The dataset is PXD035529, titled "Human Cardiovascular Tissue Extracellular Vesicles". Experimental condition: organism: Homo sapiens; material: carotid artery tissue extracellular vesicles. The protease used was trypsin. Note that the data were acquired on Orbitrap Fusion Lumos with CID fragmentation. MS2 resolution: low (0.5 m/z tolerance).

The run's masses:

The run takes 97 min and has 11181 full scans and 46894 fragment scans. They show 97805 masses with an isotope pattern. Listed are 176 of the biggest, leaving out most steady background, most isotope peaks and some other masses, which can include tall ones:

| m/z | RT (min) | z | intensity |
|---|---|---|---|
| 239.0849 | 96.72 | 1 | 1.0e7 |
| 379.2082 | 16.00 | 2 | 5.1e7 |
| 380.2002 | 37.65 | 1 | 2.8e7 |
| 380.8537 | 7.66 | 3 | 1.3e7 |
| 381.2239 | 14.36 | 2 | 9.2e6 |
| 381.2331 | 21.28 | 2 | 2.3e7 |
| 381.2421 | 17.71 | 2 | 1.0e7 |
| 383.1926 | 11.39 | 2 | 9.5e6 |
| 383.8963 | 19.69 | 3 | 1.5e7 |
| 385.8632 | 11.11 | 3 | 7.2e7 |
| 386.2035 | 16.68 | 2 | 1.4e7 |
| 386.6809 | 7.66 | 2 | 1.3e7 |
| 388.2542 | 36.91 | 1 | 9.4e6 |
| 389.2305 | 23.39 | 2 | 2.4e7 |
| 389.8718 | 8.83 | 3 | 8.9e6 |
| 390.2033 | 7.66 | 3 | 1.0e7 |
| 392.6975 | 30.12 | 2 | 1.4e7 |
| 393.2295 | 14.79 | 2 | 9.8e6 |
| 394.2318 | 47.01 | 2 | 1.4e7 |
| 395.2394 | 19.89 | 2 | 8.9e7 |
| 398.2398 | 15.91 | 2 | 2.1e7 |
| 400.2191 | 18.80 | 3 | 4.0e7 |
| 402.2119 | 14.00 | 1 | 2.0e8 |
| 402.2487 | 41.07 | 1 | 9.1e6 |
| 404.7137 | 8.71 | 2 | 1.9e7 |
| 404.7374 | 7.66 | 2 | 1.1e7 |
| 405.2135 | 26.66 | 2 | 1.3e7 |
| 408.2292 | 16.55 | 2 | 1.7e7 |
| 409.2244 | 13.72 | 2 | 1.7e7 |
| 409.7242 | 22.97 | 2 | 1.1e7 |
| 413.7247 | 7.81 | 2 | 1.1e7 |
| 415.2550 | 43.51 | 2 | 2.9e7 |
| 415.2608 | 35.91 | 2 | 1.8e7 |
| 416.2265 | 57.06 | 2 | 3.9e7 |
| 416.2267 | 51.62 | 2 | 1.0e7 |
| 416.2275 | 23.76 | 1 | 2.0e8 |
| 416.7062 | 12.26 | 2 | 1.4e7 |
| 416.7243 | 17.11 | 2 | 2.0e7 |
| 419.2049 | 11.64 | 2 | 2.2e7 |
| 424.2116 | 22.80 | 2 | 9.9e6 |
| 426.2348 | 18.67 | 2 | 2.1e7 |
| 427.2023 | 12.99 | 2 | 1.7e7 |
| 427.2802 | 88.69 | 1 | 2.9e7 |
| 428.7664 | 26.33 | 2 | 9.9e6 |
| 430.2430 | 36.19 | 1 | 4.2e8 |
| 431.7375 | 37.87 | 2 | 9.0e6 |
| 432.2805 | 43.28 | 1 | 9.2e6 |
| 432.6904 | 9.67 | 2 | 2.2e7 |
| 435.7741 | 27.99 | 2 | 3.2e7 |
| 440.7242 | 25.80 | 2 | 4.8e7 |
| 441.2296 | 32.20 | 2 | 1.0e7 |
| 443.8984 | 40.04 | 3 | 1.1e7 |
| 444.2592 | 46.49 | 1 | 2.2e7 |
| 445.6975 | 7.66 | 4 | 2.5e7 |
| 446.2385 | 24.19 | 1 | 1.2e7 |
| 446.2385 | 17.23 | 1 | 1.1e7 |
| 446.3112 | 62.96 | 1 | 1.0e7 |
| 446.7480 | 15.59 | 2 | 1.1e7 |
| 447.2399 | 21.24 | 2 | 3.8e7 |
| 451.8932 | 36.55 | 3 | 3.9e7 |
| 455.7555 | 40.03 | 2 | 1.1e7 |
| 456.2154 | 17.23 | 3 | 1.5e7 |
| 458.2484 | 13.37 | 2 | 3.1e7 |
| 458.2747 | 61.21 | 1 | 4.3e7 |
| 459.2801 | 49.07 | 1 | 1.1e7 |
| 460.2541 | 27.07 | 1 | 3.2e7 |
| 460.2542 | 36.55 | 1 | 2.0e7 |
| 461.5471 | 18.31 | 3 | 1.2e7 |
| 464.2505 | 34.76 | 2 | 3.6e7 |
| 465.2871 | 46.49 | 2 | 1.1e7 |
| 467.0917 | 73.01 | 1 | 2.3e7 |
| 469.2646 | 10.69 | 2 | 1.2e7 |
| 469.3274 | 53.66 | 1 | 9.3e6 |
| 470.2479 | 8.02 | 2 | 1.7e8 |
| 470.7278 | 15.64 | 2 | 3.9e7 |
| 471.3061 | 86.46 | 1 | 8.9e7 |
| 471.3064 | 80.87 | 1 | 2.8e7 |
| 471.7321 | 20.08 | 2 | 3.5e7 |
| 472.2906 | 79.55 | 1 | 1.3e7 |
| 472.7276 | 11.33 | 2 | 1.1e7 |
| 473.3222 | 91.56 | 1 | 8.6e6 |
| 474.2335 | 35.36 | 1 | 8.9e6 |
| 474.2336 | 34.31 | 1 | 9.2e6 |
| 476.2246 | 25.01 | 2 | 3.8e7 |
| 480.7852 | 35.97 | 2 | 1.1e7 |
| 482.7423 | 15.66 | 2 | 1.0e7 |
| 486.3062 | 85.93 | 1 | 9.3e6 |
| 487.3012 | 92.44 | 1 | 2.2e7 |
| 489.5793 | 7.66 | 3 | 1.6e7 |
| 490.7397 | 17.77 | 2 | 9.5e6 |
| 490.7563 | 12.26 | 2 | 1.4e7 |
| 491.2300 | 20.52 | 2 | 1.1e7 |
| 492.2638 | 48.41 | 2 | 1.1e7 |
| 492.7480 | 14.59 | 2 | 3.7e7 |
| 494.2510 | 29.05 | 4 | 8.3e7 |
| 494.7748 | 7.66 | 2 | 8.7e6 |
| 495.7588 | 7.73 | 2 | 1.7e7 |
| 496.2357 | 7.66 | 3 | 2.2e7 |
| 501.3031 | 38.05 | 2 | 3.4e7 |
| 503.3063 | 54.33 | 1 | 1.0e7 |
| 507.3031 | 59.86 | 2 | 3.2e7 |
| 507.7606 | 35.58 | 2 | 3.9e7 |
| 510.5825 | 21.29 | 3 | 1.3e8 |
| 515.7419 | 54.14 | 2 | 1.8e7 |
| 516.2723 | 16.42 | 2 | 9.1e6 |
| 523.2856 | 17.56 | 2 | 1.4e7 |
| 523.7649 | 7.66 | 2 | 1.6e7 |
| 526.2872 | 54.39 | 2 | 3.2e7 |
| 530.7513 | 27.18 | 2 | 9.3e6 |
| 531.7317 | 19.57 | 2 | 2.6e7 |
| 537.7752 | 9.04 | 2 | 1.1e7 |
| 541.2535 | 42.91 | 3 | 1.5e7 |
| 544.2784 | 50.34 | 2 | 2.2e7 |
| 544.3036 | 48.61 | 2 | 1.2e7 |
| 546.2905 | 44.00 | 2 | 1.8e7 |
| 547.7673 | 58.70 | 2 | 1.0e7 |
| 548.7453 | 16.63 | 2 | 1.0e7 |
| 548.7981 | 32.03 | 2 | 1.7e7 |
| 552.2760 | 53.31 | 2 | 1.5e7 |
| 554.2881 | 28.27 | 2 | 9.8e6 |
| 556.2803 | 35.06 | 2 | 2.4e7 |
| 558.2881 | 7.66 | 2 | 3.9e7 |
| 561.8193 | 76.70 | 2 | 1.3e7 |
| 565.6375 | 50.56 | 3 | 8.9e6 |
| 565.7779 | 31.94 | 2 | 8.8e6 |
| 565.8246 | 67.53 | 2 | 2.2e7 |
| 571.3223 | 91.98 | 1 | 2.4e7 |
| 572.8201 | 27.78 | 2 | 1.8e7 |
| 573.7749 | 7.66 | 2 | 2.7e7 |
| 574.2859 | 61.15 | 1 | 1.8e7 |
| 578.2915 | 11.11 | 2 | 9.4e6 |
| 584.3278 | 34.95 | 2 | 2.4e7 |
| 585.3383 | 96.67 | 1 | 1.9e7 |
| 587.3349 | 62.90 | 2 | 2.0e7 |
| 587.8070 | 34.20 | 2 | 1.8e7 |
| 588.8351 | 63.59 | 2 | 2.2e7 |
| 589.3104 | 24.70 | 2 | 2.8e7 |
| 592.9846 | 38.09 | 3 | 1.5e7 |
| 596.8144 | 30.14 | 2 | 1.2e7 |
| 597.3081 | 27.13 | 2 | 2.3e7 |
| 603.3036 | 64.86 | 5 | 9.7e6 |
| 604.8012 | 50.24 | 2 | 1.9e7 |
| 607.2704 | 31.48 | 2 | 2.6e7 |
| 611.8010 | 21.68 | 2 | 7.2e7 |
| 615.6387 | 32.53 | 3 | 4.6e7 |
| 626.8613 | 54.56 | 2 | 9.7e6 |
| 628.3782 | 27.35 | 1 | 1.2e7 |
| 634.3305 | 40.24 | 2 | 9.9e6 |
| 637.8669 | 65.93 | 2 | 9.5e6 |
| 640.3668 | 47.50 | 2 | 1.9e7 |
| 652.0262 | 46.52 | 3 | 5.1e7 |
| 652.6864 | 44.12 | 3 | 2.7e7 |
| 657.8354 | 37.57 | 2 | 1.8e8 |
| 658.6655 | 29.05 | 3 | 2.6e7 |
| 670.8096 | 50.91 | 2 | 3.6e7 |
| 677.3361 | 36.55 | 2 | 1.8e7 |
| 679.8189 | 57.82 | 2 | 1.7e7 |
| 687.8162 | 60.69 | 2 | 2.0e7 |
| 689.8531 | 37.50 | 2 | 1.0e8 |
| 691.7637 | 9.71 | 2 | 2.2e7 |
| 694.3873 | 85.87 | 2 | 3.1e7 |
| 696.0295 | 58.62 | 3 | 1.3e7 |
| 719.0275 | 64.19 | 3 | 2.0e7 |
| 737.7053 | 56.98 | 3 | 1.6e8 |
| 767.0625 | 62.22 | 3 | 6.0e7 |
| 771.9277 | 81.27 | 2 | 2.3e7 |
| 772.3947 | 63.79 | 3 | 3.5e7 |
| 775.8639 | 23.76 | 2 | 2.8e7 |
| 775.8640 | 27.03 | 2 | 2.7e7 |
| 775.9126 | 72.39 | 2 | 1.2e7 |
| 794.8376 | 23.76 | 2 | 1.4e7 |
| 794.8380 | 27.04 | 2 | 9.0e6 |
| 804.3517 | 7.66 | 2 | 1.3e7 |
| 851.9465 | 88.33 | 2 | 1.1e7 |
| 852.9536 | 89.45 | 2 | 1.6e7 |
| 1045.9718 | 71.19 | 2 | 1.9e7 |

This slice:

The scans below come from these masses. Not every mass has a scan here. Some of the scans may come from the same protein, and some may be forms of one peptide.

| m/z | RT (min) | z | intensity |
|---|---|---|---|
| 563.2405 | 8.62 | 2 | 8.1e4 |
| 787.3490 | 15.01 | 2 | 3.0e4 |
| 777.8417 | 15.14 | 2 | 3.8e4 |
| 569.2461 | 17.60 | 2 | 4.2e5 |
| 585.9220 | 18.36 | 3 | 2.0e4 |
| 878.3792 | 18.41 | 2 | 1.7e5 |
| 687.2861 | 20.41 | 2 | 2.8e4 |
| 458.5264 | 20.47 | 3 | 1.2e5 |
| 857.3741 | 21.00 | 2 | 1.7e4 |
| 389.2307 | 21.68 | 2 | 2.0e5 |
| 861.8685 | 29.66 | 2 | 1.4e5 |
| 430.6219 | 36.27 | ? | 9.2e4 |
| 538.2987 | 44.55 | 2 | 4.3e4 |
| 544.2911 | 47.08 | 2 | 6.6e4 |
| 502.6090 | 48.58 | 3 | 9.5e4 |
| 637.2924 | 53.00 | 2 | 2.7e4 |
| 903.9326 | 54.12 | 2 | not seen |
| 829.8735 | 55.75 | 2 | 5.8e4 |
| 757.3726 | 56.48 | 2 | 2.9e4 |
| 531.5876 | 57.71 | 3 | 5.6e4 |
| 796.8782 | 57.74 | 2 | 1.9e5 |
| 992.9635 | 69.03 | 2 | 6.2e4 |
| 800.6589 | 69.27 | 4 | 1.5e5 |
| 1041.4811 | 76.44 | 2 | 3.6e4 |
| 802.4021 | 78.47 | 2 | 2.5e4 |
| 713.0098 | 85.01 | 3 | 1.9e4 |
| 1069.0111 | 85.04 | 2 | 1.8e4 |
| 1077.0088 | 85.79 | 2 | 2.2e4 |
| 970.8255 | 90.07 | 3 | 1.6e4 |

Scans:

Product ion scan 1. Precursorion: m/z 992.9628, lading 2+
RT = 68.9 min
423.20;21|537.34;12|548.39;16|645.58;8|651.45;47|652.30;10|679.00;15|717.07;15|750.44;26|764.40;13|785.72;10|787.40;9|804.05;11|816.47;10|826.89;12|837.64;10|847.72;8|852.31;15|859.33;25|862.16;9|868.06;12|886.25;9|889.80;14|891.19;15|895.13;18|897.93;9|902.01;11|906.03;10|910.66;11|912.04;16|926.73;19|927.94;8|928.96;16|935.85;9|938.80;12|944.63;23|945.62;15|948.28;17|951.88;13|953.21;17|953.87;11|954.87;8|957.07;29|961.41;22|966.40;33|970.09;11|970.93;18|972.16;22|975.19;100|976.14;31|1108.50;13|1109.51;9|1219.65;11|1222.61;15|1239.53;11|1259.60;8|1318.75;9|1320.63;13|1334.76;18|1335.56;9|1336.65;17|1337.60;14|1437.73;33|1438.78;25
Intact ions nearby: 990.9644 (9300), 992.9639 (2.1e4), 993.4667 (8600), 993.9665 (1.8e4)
Matched peaks:
ion	m/z
y3 +M[Dioxidation]LK	423.20
y4 +N	537.34
y5 +N	651.45
y6 +V	750.44
y9 +DNE	1108.50
y11 +DL	1336.65
y12 +T	1437.73
b5	548.39
b7 +TD	764.40
b12	1334.76
y5 isotope	652.30
y9 isotope	1109.51
y11 isotope	1337.60
y12 isotope	1438.78
Best candidate: TFAEVTDLDNEVNNM[Dioxidation]LK
P(correct): 0.75
Other candidates: none

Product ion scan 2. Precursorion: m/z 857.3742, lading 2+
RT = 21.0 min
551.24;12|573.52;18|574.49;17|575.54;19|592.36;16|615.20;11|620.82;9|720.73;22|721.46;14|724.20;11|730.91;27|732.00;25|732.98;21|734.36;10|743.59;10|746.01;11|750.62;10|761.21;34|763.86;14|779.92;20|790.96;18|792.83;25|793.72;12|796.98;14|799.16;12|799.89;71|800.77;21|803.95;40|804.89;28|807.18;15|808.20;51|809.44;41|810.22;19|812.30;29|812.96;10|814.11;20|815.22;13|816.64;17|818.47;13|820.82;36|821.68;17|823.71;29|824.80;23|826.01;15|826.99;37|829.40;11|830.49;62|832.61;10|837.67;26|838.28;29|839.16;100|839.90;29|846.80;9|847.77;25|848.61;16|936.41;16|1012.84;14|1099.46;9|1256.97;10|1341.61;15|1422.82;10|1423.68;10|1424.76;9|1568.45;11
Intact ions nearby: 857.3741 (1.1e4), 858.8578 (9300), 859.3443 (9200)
Matched peaks:
ion	m/z
y6	592.36
y9 +ESQ	936.41
y10 +M[Dioxidation]	1099.46
y12 +NQ	1341.61
y14++ +WV	814.11
b5	615.20
b6-NH3	761.21
Best candidate: SWVNQM[Dioxidation]ESQTGEASK
P(correct): 0.40
Other candidates: none

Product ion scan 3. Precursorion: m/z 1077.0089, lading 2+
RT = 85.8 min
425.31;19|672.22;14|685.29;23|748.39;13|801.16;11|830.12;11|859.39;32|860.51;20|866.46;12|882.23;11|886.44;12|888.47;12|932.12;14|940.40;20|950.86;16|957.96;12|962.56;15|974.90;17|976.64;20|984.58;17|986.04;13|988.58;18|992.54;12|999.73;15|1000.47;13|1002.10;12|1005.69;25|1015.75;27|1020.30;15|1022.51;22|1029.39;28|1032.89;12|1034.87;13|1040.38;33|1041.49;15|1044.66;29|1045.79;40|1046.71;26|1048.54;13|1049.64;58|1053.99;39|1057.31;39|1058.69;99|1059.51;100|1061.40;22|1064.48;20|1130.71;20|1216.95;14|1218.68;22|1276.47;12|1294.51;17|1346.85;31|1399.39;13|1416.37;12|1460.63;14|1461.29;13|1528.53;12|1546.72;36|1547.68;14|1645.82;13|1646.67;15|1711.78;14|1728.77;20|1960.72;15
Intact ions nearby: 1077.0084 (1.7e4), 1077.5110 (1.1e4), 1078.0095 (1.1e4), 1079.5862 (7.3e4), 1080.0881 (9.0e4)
Matched peaks:
ion	m/z
y3 +SYR	425.31
y5 +FL	685.29
y7 +SS	859.39
y8 +E	988.58
y9 +A	1059.51
y12 +ESA	1346.85
y14 +SI	1546.72
y15 +V	1645.82
b13	1294.51
b17	1728.77
y18-H2O++	957.96
b13-H2O	1276.47
y7 isotope	860.51
y14 isotope	1547.68
y15 isotope	1646.67
Best candidate: M[Dioxidation]GSSLVSIESAAESSFLSYR
P(correct): 0.40
Other candidates: none

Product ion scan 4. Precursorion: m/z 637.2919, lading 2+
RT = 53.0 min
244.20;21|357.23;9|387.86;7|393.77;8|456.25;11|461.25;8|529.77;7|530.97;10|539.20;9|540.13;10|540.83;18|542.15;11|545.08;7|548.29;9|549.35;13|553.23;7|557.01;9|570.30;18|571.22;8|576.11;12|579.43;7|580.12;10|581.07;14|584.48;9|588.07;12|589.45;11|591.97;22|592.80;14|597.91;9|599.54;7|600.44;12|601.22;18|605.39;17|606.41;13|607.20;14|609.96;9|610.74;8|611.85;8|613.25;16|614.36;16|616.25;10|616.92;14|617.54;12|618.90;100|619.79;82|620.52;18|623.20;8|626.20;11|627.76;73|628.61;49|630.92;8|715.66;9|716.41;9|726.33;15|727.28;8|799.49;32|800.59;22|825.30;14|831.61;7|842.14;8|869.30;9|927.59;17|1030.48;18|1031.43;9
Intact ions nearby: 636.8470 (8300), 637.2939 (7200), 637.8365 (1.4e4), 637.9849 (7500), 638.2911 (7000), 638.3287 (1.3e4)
Matched peaks:
ion	m/z
y2 +PK	244.20
y6	726.33
y7 +V	825.30
b5	548.29
b6 +G	605.39
b9 +M[Dioxidation]FD	1030.48
y6 isotope	727.28
b9 isotope	1031.43
Best candidate: YDGLVGM[Dioxidation]FDPK
P(correct): 0.40
Other candidates: none

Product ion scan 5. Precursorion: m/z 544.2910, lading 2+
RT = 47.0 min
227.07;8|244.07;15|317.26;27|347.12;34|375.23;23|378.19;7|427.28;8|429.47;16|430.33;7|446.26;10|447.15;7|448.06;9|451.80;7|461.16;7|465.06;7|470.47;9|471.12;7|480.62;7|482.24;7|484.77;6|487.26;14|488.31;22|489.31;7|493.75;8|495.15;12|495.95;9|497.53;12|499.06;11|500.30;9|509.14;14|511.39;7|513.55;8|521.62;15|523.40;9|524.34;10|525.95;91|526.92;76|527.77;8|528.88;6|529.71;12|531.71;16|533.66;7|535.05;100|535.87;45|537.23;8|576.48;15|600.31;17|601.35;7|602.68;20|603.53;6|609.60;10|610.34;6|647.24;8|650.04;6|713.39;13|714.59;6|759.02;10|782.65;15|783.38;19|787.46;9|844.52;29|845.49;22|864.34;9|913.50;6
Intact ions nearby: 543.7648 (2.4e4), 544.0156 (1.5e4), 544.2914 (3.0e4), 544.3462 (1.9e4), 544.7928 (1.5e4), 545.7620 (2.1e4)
Matched peaks:
ion	m/z
y3 +SLR	375.23
y4 +L	488.31
y7 +GEL	787.46
y8 +G	844.52
b2 +DQ	244.07
b5 +GGE	487.26
b6 +L	600.31
b7 +L	713.39
b9 +SL	913.50
b2-NH3	227.07
b8-NH3	783.38
precursor-H2O++	535.05
y4 isotope	489.31
Best candidate: DQGGELLSLR
P(correct): 0.99
Other candidates: none

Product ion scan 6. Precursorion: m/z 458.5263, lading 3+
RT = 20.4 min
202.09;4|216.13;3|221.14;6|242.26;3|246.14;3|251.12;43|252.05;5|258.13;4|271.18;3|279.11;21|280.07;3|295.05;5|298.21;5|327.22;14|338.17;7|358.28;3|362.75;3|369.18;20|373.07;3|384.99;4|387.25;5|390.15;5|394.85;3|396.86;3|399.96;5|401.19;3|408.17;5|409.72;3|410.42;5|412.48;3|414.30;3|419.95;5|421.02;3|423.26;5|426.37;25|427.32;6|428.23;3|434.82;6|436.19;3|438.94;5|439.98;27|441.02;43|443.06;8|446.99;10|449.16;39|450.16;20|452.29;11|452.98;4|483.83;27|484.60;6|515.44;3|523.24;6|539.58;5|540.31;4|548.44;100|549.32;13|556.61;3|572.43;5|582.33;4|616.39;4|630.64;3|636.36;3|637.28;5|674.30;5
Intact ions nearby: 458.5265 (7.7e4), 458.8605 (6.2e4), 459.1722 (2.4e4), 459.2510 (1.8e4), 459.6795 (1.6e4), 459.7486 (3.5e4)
Matched peaks:
ion	m/z
y2 +M[Dioxidation]R	338.17
y4 +ED	582.33
y6++ +LR	426.37
y7++ +D	483.83
y8++ +E	548.44
b2 +DY	279.11
b3 +E	408.17
b4 +D	523.24
b5 +L	636.36
b7-H2O++	452.29
a2	251.12
Best candidate: DYEDLREDM[Dioxidation]R
P(correct): 0.90
Other candidates: none

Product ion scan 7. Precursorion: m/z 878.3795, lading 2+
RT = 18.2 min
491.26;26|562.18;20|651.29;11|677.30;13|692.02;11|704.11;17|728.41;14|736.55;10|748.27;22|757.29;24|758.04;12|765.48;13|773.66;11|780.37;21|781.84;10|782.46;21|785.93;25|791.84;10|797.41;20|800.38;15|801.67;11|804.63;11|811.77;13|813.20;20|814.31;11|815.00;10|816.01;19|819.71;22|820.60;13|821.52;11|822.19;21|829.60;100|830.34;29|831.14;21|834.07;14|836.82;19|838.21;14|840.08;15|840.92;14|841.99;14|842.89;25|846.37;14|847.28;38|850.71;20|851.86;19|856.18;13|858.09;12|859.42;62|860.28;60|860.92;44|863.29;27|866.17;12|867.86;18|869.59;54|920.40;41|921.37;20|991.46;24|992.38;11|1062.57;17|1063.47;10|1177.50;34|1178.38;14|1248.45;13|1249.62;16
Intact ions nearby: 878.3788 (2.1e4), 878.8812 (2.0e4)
Matched peaks:
ion	m/z
y5	651.29
y7 +PD	863.29
y8 +G	920.40
y9 +A	991.46
y10 +A	1062.57
y11 +D	1177.50
y12 +A	1248.45
y16++	785.93
b9	765.48
y7-NH3	846.37
b6-NH3	491.26
b7-NH3	562.18
b8-NH3	677.30
precursor-H2O++	869.59
y8 isotope	921.37
y9 isotope	992.38
y10 isotope	1063.47
y11 isotope	1178.38
Best candidate: QGGPPAADAAGPDDM[Dioxidation]EPK
P(correct): 0.85
Other candidates: none

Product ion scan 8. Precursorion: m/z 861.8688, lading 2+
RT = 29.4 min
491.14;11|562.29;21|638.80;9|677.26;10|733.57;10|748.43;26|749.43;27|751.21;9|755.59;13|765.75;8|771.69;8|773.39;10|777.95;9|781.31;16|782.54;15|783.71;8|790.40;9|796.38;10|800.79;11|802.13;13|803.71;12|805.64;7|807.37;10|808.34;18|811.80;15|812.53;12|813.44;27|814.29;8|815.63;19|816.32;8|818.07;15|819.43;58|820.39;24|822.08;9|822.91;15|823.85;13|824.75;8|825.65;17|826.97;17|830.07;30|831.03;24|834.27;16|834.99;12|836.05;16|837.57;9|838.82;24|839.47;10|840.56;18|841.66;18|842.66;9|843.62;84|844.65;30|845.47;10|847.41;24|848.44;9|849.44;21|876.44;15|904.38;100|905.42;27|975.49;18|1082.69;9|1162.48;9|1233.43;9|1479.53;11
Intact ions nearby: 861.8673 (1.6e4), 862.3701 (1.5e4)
Matched peaks:
ion	m/z
y7	847.41
y8 +G	904.38
y9 +A	975.49
y15++	749.43
y16++ +G	777.95
b6	491.14
b7 +A	562.29
b8 +D	677.26
b9 +A	748.43
b10 +A	819.43
b11 +G	876.44
b16	1479.53
b10 isotope	820.39
y7 isotope	848.44
y8 isotope	905.42
Best candidate: [Gln->pyro-Glu]-QGGPPAADAAGPDDM[Oxidation]EPK
P(correct): 0.99
Other candidates: none

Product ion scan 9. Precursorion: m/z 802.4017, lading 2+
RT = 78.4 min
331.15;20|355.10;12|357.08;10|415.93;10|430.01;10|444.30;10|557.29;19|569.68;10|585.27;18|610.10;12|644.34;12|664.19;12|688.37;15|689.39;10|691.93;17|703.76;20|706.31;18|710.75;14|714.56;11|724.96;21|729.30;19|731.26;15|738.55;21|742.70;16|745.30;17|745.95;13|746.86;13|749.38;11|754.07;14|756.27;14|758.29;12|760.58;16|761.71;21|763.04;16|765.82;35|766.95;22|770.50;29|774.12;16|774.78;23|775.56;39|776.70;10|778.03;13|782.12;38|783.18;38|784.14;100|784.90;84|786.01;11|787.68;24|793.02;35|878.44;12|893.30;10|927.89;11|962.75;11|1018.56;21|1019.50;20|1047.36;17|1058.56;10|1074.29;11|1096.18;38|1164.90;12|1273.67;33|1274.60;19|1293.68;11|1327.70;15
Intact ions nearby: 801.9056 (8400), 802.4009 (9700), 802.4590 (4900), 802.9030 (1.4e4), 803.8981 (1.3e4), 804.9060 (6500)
Matched peaks:
ion	m/z
y3 +SPK	331.15
y4 +L	444.30
y5 +I	557.29
y6 +S	644.34
y11	1327.70
b8	1047.36
b10 +IL	1273.67
y9-NH3	1018.56
precursor-H2O++	793.02
b10 isotope	1274.60
Best candidate: M[Dioxidation]IYEDYISILSPK
P(correct): 0.40
Other candidates: none

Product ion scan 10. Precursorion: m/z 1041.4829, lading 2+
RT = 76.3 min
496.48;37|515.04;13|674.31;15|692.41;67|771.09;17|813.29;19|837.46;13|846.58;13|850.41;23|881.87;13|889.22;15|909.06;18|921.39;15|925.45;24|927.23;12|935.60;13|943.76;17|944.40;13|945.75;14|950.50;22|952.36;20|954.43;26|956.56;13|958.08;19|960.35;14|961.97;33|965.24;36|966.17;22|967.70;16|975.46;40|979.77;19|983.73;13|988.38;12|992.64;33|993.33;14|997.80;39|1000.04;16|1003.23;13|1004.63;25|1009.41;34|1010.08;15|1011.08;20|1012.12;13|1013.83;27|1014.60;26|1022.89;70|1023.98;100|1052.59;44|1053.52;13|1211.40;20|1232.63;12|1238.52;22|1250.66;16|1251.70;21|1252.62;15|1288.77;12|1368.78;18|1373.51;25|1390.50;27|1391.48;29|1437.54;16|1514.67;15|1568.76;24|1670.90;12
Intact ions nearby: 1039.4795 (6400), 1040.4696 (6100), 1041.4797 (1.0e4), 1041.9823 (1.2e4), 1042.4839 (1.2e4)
Matched peaks:
ion	m/z
y4	496.48
y6 +PV	692.41
y8 +GT	850.41
y9 +D	965.24
y10 +S	1052.59
y11 +W	1238.52
y13 +FE	1514.67
b9	1232.63
b11 +GT	1390.50
y6-H2O	674.31
b11-NH3	1373.51
b13-H2O	1568.76
y9 isotope	966.17
y10 isotope	1053.52
b11 isotope	1391.48
Best candidate: IQM[Dioxidation]YFEWSDGTPVTFTK
P(correct): 0.85
Other candidates: none

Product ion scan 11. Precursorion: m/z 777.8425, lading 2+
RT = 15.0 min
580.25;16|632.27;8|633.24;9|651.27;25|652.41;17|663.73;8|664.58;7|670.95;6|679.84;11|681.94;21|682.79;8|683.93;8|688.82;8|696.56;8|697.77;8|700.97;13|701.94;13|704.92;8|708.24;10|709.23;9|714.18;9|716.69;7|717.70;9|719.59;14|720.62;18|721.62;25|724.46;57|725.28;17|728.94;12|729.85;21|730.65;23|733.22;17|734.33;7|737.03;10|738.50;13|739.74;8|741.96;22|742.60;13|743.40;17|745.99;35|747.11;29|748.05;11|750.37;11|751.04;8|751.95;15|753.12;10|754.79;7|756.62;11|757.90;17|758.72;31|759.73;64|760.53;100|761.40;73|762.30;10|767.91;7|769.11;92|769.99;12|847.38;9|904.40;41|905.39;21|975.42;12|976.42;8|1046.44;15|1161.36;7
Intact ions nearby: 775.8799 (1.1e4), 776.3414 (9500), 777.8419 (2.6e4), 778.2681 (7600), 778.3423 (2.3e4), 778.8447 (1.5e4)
Compared with scan 8, this peptide measures about 168.05 Da lighter. The peaks in common include that scan's y7, y8 and y9. Moved by the same mass: that scan's b9 to 580.25 (b7 here), b10 to 651.27 (b8 here), b11 to 708.24 (b9 here).
Matched peaks:
ion	m/z
y6	750.37
y7 +P	847.38
y8 +G	904.40
y9 +A	975.42
y10 +A	1046.44
y11 +D	1161.36
y14++ +PAA	700.97
b7	580.25
b8 +A	651.27
b9 +G	708.24
y6-NH3	733.22
b8-H2O	633.24
precursor-H2O++	769.11
y6-NH3 isotope	734.33
y8 isotope	905.39
y9 isotope	976.42
Best candidate: GPPAADAAGPDDM[Oxidation]EPK
P(correct): 0.90
Other candidates: none

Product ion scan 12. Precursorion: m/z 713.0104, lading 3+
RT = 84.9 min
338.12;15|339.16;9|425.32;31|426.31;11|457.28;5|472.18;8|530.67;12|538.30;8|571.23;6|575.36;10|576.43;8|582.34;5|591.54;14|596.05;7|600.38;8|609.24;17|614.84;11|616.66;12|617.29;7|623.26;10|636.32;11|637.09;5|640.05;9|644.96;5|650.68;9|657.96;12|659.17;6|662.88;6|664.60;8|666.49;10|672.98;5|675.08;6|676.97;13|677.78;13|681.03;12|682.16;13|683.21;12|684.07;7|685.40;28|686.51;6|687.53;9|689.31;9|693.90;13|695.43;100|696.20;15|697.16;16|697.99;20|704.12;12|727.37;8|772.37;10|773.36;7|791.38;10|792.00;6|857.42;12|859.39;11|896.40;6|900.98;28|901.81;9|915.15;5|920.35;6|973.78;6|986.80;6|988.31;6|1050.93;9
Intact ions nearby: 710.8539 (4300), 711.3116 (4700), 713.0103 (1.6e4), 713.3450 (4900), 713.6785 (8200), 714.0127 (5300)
Matched peaks:
ion	m/z
y2 +YR	338.12
y3 +S	425.32
y4 +L	538.30
y5 +F	685.40
y6 +S	772.37
y7 +S	859.39
y8 +E	988.31
y11++ +SAA	609.24
b8	791.38
b9 +E	920.35
b12++ +SAA	575.36
b13++ +E	640.05
y3 isotope	426.31
y5 isotope	686.51
Best candidate: M[Oxidation]GSSLVSIESAAESSFLSYR
P(correct): 0.99
Other candidates: none

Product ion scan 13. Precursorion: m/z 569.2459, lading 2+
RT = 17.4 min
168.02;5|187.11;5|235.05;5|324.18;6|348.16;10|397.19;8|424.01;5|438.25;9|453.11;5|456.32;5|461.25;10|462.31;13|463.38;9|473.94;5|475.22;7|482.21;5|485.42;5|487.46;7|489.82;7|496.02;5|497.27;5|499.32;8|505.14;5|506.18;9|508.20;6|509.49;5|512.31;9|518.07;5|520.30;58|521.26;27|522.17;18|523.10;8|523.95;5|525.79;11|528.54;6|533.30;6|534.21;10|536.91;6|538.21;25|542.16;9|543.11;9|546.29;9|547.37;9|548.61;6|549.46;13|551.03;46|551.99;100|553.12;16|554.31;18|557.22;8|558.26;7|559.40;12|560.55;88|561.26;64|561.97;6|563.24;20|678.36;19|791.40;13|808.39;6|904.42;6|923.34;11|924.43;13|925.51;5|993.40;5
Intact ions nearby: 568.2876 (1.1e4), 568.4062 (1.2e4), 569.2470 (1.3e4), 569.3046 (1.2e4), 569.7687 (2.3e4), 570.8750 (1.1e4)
Matched peaks: nothing assigned
Best candidate: unassigned

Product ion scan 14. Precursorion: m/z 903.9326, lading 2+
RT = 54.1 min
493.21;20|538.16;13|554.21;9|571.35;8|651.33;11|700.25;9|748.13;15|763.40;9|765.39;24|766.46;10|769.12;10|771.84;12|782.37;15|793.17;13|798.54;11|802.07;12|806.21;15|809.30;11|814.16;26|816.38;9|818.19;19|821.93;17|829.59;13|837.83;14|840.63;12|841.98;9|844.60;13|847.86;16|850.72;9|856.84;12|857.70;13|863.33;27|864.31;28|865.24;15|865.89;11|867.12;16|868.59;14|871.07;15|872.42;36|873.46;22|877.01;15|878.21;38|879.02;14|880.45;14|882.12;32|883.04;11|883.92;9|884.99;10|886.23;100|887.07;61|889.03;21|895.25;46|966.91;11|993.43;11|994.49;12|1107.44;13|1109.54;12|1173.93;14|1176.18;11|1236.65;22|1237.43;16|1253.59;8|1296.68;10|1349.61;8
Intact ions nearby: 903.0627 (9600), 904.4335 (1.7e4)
Matched peaks:
ion	m/z
y4	538.16
y5 +L	651.33
y6 +N	765.39
y7 +L	878.21
y8 +D	993.43
y9 +N	1107.44
y10 +E	1236.65
y11 +L	1349.61
b5	571.35
b6 +E	700.25
b7 +N	814.16
b5-NH3 or y9++	554.21
precursor-H2O++	895.25
y6 isotope	766.46
y7 isotope	879.02
Best candidate: SNQQLENDLNLM[Dioxidation]DIK
P(correct): 0.80
Other candidates: none

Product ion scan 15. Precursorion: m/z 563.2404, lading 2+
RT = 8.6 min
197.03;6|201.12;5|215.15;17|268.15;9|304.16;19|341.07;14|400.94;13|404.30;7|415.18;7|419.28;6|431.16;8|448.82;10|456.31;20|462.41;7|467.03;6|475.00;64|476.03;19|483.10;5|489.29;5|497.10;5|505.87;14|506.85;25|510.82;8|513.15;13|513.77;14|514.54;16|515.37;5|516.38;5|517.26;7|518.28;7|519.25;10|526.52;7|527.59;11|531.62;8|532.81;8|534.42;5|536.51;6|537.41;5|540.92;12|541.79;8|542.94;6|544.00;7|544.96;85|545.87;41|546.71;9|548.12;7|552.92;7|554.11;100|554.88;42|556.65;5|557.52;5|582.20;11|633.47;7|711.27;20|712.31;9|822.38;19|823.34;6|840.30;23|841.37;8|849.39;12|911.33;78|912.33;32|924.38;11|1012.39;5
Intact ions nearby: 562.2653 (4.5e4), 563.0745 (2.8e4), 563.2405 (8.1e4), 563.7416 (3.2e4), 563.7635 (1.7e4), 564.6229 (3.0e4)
Matched peaks:
ion	m/z
y2 +ER	304.16
y3 +D	419.28
y4 +M[Dioxidation]	582.20
y5 +E	711.27
y6 +E	840.30
y7 +A	911.33
y7++	456.31
y8 +T	1012.39
y8++	506.85
b2 +LT	215.15
b4 +AE	415.18
b7 +EM[Dioxidation]D	822.38
b3-H2O	268.15
precursor-H2O++	554.11
y5 isotope	712.31
y6 isotope	841.37
y7 isotope	912.33
Best candidate: LTAEEM[Dioxidation]DER
P(correct): 0.90
Other candidates: none

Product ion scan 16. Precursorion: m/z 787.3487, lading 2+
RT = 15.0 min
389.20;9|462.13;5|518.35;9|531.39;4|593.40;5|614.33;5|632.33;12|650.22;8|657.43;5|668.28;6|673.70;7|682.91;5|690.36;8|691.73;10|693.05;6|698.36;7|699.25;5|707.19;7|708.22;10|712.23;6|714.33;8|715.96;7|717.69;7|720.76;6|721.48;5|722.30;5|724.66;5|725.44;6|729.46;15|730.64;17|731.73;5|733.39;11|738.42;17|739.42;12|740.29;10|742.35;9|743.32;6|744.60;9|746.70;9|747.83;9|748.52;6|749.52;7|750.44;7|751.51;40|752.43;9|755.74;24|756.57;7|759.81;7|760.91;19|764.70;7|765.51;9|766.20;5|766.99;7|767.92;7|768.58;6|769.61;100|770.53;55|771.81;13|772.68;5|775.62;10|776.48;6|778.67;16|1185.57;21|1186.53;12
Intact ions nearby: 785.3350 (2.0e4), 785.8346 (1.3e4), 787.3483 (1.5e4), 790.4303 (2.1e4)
Matched peaks: nothing assigned
Best candidate: unknown

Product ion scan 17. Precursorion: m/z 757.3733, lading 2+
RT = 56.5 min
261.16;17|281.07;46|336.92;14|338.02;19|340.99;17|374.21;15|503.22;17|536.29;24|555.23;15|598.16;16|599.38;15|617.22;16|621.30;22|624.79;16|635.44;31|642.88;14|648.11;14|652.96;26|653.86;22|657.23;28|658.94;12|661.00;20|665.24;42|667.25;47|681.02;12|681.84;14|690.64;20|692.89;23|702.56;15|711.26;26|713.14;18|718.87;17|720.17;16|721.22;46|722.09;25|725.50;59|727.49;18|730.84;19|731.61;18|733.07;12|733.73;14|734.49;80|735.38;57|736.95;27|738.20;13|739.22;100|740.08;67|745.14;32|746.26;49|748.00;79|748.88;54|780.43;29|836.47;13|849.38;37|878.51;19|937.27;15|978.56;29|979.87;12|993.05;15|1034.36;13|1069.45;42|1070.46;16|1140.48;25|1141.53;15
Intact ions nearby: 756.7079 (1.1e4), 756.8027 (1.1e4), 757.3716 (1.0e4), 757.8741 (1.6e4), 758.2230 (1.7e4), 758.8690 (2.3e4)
Matched peaks:
ion	m/z
y4	536.29
y6 +PT	734.49
y7 +D	849.38
y9 +GY	1069.45
y10 +A	1140.48
b2 +LF	261.16
b3 +L	374.21
b6 +AGY	665.24
b7 +D	780.43
b9 +PT	978.56
y9 isotope	1070.46
y10 isotope	1141.53
Best candidate: LFLAGYDPTPTM[Dioxidation]R
P(correct): 0.85
Other candidates: none

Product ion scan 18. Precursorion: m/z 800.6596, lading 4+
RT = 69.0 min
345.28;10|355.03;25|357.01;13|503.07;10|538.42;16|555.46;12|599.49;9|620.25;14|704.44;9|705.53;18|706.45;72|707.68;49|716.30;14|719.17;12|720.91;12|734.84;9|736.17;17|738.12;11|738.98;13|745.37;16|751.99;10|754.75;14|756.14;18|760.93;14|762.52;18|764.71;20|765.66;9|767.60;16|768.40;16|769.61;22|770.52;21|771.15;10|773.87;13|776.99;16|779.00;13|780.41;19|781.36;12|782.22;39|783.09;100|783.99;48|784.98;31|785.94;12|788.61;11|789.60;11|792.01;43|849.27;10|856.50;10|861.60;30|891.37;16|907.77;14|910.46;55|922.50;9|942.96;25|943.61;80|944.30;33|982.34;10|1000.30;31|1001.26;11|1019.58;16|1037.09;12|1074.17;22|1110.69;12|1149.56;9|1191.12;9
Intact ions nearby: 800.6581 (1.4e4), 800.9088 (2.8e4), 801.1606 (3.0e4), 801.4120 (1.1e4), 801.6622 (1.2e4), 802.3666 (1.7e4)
Matched peaks: nothing assigned
Best candidate: unidentified

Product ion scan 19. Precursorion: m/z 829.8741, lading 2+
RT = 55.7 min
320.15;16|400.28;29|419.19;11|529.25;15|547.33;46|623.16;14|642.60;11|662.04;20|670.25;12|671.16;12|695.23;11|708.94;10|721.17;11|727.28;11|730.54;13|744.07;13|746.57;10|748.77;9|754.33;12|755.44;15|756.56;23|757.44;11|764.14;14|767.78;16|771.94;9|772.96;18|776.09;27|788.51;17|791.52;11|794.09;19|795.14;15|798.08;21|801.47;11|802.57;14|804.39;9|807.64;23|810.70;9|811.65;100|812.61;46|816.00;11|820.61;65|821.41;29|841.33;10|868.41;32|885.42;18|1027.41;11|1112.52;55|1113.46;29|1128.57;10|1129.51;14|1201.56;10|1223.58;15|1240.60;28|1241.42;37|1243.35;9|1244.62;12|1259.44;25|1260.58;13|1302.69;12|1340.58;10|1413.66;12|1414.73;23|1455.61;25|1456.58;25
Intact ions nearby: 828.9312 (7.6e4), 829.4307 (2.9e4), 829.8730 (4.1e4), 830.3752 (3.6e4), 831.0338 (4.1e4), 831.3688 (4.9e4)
Matched peaks:
ion	m/z
y4	400.28
y5 +F	547.33
y7 +TM[Dioxidation]	811.65
y8 +G	868.41
y10 +DE	1112.52
y11 +Q	1240.60
y13++ +FV	744.07
b3 +DGF	320.15
b4 +V	419.19
b11	1259.44
b13 +PV	1455.61
y11-NH3	1223.58
b5-H2O	529.25
b11-H2O	1241.42
precursor-H2O++	820.61
y7 isotope	812.61
y10 isotope	1113.46
b11 isotope	1260.58
b13 isotope	1456.58
Best candidate: DGFVQDEGTM[Dioxidation]FPVGK
P(correct): 0.90
Other candidates: none

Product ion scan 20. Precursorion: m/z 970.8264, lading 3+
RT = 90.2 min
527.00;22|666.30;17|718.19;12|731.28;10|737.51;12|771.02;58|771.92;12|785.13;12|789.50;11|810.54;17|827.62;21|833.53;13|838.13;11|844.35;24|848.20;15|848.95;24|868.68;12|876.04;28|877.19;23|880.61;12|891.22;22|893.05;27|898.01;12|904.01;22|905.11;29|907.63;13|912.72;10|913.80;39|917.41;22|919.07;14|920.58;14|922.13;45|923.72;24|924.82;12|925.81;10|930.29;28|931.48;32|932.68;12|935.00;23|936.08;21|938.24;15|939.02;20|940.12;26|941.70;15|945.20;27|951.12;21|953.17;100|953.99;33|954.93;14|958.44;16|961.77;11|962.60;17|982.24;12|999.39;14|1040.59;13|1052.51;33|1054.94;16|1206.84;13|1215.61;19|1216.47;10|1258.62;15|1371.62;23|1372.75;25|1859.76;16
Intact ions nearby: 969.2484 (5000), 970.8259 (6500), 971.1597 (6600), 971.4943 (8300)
Matched peaks:
ion	m/z
y5	666.30
y6 +A	737.51
y9 +PFA	1052.51
y9++	527.00
y10 +Y	1215.61
y15++	891.22
b7	833.53
b11	1258.62
b12 +L	1371.62
b8 or b16++	930.29
y10 isotope	1216.47
b12 isotope	1372.75
Best candidate: TVLELM[Dioxidation]NPEAQLPQVYPFAADLYQK
P(correct): 0.35
Other candidates: none

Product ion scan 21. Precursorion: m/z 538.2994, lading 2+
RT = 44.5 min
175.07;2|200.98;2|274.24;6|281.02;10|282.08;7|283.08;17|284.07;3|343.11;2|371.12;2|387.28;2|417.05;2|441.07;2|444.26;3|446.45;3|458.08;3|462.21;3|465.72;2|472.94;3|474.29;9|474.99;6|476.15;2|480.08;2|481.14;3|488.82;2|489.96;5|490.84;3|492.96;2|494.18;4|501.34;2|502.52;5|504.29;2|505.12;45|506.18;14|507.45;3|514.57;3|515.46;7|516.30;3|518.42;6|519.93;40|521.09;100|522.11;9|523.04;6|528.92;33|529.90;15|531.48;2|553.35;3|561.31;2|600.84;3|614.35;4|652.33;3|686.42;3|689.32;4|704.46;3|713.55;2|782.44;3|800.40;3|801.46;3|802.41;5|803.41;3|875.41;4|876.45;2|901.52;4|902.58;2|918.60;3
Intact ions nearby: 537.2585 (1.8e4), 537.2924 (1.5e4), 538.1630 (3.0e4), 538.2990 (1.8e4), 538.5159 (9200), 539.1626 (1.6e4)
Matched peaks:
ion	m/z
y1 +R	175.07
y2 +V	274.24
y3 +L	387.28
y4 +Q	515.46
y5 +V	614.35
y7 +GE	800.40
y8++ +F	474.29
b5	462.21
b6 +V	561.31
b7 +Q	689.32
b8 +L	802.41
b9 +V	901.52
y7-H2O	782.44
b5-H2O	444.26
precursor-H2O++	528.92
b8 isotope	803.41
b9 isotope	902.58
Best candidate: GAFGEVQLVR
P(correct): 0.99
Other candidates: none

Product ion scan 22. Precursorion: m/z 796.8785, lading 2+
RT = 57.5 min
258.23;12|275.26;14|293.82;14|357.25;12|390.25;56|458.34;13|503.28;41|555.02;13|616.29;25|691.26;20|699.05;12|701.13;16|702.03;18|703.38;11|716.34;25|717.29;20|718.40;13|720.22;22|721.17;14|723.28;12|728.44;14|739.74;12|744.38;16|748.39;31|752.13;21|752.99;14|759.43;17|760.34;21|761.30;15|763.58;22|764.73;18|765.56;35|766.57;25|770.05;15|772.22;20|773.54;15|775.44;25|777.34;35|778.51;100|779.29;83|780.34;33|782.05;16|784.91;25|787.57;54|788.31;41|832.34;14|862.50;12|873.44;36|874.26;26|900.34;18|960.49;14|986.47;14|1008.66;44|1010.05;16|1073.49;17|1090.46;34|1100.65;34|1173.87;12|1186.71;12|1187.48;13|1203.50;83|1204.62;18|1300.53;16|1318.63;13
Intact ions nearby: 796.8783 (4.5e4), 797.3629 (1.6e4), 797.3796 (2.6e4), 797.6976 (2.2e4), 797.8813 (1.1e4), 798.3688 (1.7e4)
Matched peaks:
ion	m/z
y2 +QK	275.26
y3 +D	390.25
y4 +I	503.28
y5 +L	616.29
y6 +Q	744.38
y7 +E	873.44
y8 +L	986.47
y9 +N	1100.65
b6	720.22
b9 +EQL	1090.46
b10 +I	1203.50
b11 +D	1318.63
b7-NH3	832.34
b9-NH3	1073.49
b11-H2O or y11	1300.53
precursor-H2O++	787.57
y7 isotope	874.26
b10 isotope	1204.62
Best candidate: M[Dioxidation]EAENLEQLIDQK
P(correct): 0.85
Other candidates: none

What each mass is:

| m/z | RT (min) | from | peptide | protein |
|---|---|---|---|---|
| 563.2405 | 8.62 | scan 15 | LTAEEM[Dioxidation]DER | IQGAP1 |
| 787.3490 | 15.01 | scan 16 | unknown | - |
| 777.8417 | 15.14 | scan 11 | GPPAADAAGPDDM[Oxidation]EPK | SSPN |
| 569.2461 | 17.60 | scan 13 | unknown | - |
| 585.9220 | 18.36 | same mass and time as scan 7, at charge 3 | QGGPPAADAAGPDDM[Dioxidation]EPK | SSPN |
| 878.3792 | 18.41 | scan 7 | QGGPPAADAAGPDDM[Dioxidation]EPK | SSPN |
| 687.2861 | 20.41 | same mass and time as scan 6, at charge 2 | DYEDLREDM[Dioxidation]R | LAMC1 |
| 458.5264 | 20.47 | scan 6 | DYEDLREDM[Dioxidation]R | LAMC1 |
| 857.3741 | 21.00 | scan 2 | SWVNQM[Dioxidation]ESQTGEASK (only a guess) | IQGAP1, if the peptide is right |
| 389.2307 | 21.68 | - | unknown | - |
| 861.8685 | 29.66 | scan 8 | [Gln->pyro-Glu]-QGGPPAADAAGPDDM[Oxidation]EPK | SSPN |
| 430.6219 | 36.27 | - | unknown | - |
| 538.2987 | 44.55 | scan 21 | GAFGEVQLVR | ROCK2 (or a close relative) |
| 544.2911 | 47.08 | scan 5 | DQGGELLSLR | HARS1 (or a close relative) |
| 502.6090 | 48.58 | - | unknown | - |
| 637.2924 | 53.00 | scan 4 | YDGLVGM[Dioxidation]FDPK (only a guess) | HARS1 (or a close relative), if the peptide is right |
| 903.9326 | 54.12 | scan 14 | SNQQLENDLNLM[Dioxidation]DIK (uncertain) | IQGAP1, if the peptide is right |
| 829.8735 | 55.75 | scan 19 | DGFVQDEGTM[Dioxidation]FPVGK | C7 |
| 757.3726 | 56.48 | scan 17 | LFLAGYDPTPTM[Dioxidation]R | VPS26A |
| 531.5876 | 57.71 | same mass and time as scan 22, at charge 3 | M[Dioxidation]EAENLEQLIDQK | LAMC1 |
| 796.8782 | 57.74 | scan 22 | M[Dioxidation]EAENLEQLIDQK | LAMC1 |
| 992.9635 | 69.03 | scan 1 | TFAEVTDLDNEVNNM[Dioxidation]LK (uncertain) | LAMC1, if the peptide is right |
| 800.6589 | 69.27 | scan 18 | unknown | - |
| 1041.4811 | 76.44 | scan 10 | IQM[Dioxidation]YFEWSDGTPVTFTK | MRC1 |
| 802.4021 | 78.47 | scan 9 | M[Dioxidation]IYEDYISILSPK (only a guess) | RGS17, if the peptide is right |
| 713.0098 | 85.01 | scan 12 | M[Oxidation]GSSLVSIESAAESSFLSYR | MRC1 |
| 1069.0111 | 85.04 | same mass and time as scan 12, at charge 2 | M[Oxidation]GSSLVSIESAAESSFLSYR | MRC1 |
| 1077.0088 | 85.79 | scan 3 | M[Dioxidation]GSSLVSIESAAESSFLSYR (only a guess) | MRC1, if the peptide is right |
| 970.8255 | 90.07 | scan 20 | TVLELM[Dioxidation]NPEAQLPQVYPFAADLYQK (only a guess) | IQGAP1, if the peptide is right |

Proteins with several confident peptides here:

- Scans 6 and 22: 2 peptides of Laminin subunit gamma-1 (LAMC1, P11047). These scans cover residues 1291-1303 and 1306-1315 of its 1609 residues. Scan 1 may belong here too.
- Scans 7, 8 and 11: 2 peptides of Sarcospan (SSPN, Q14714). These scans cover residues 13-30 of its 243 residues.
- Scans 10 and 12: 2 peptides of Macrophage mannose receptor 1 (MRC1, P22897). These scans cover residues 431-447 and 1266-1285 of its 1456 residues. Scan 3 may belong here too.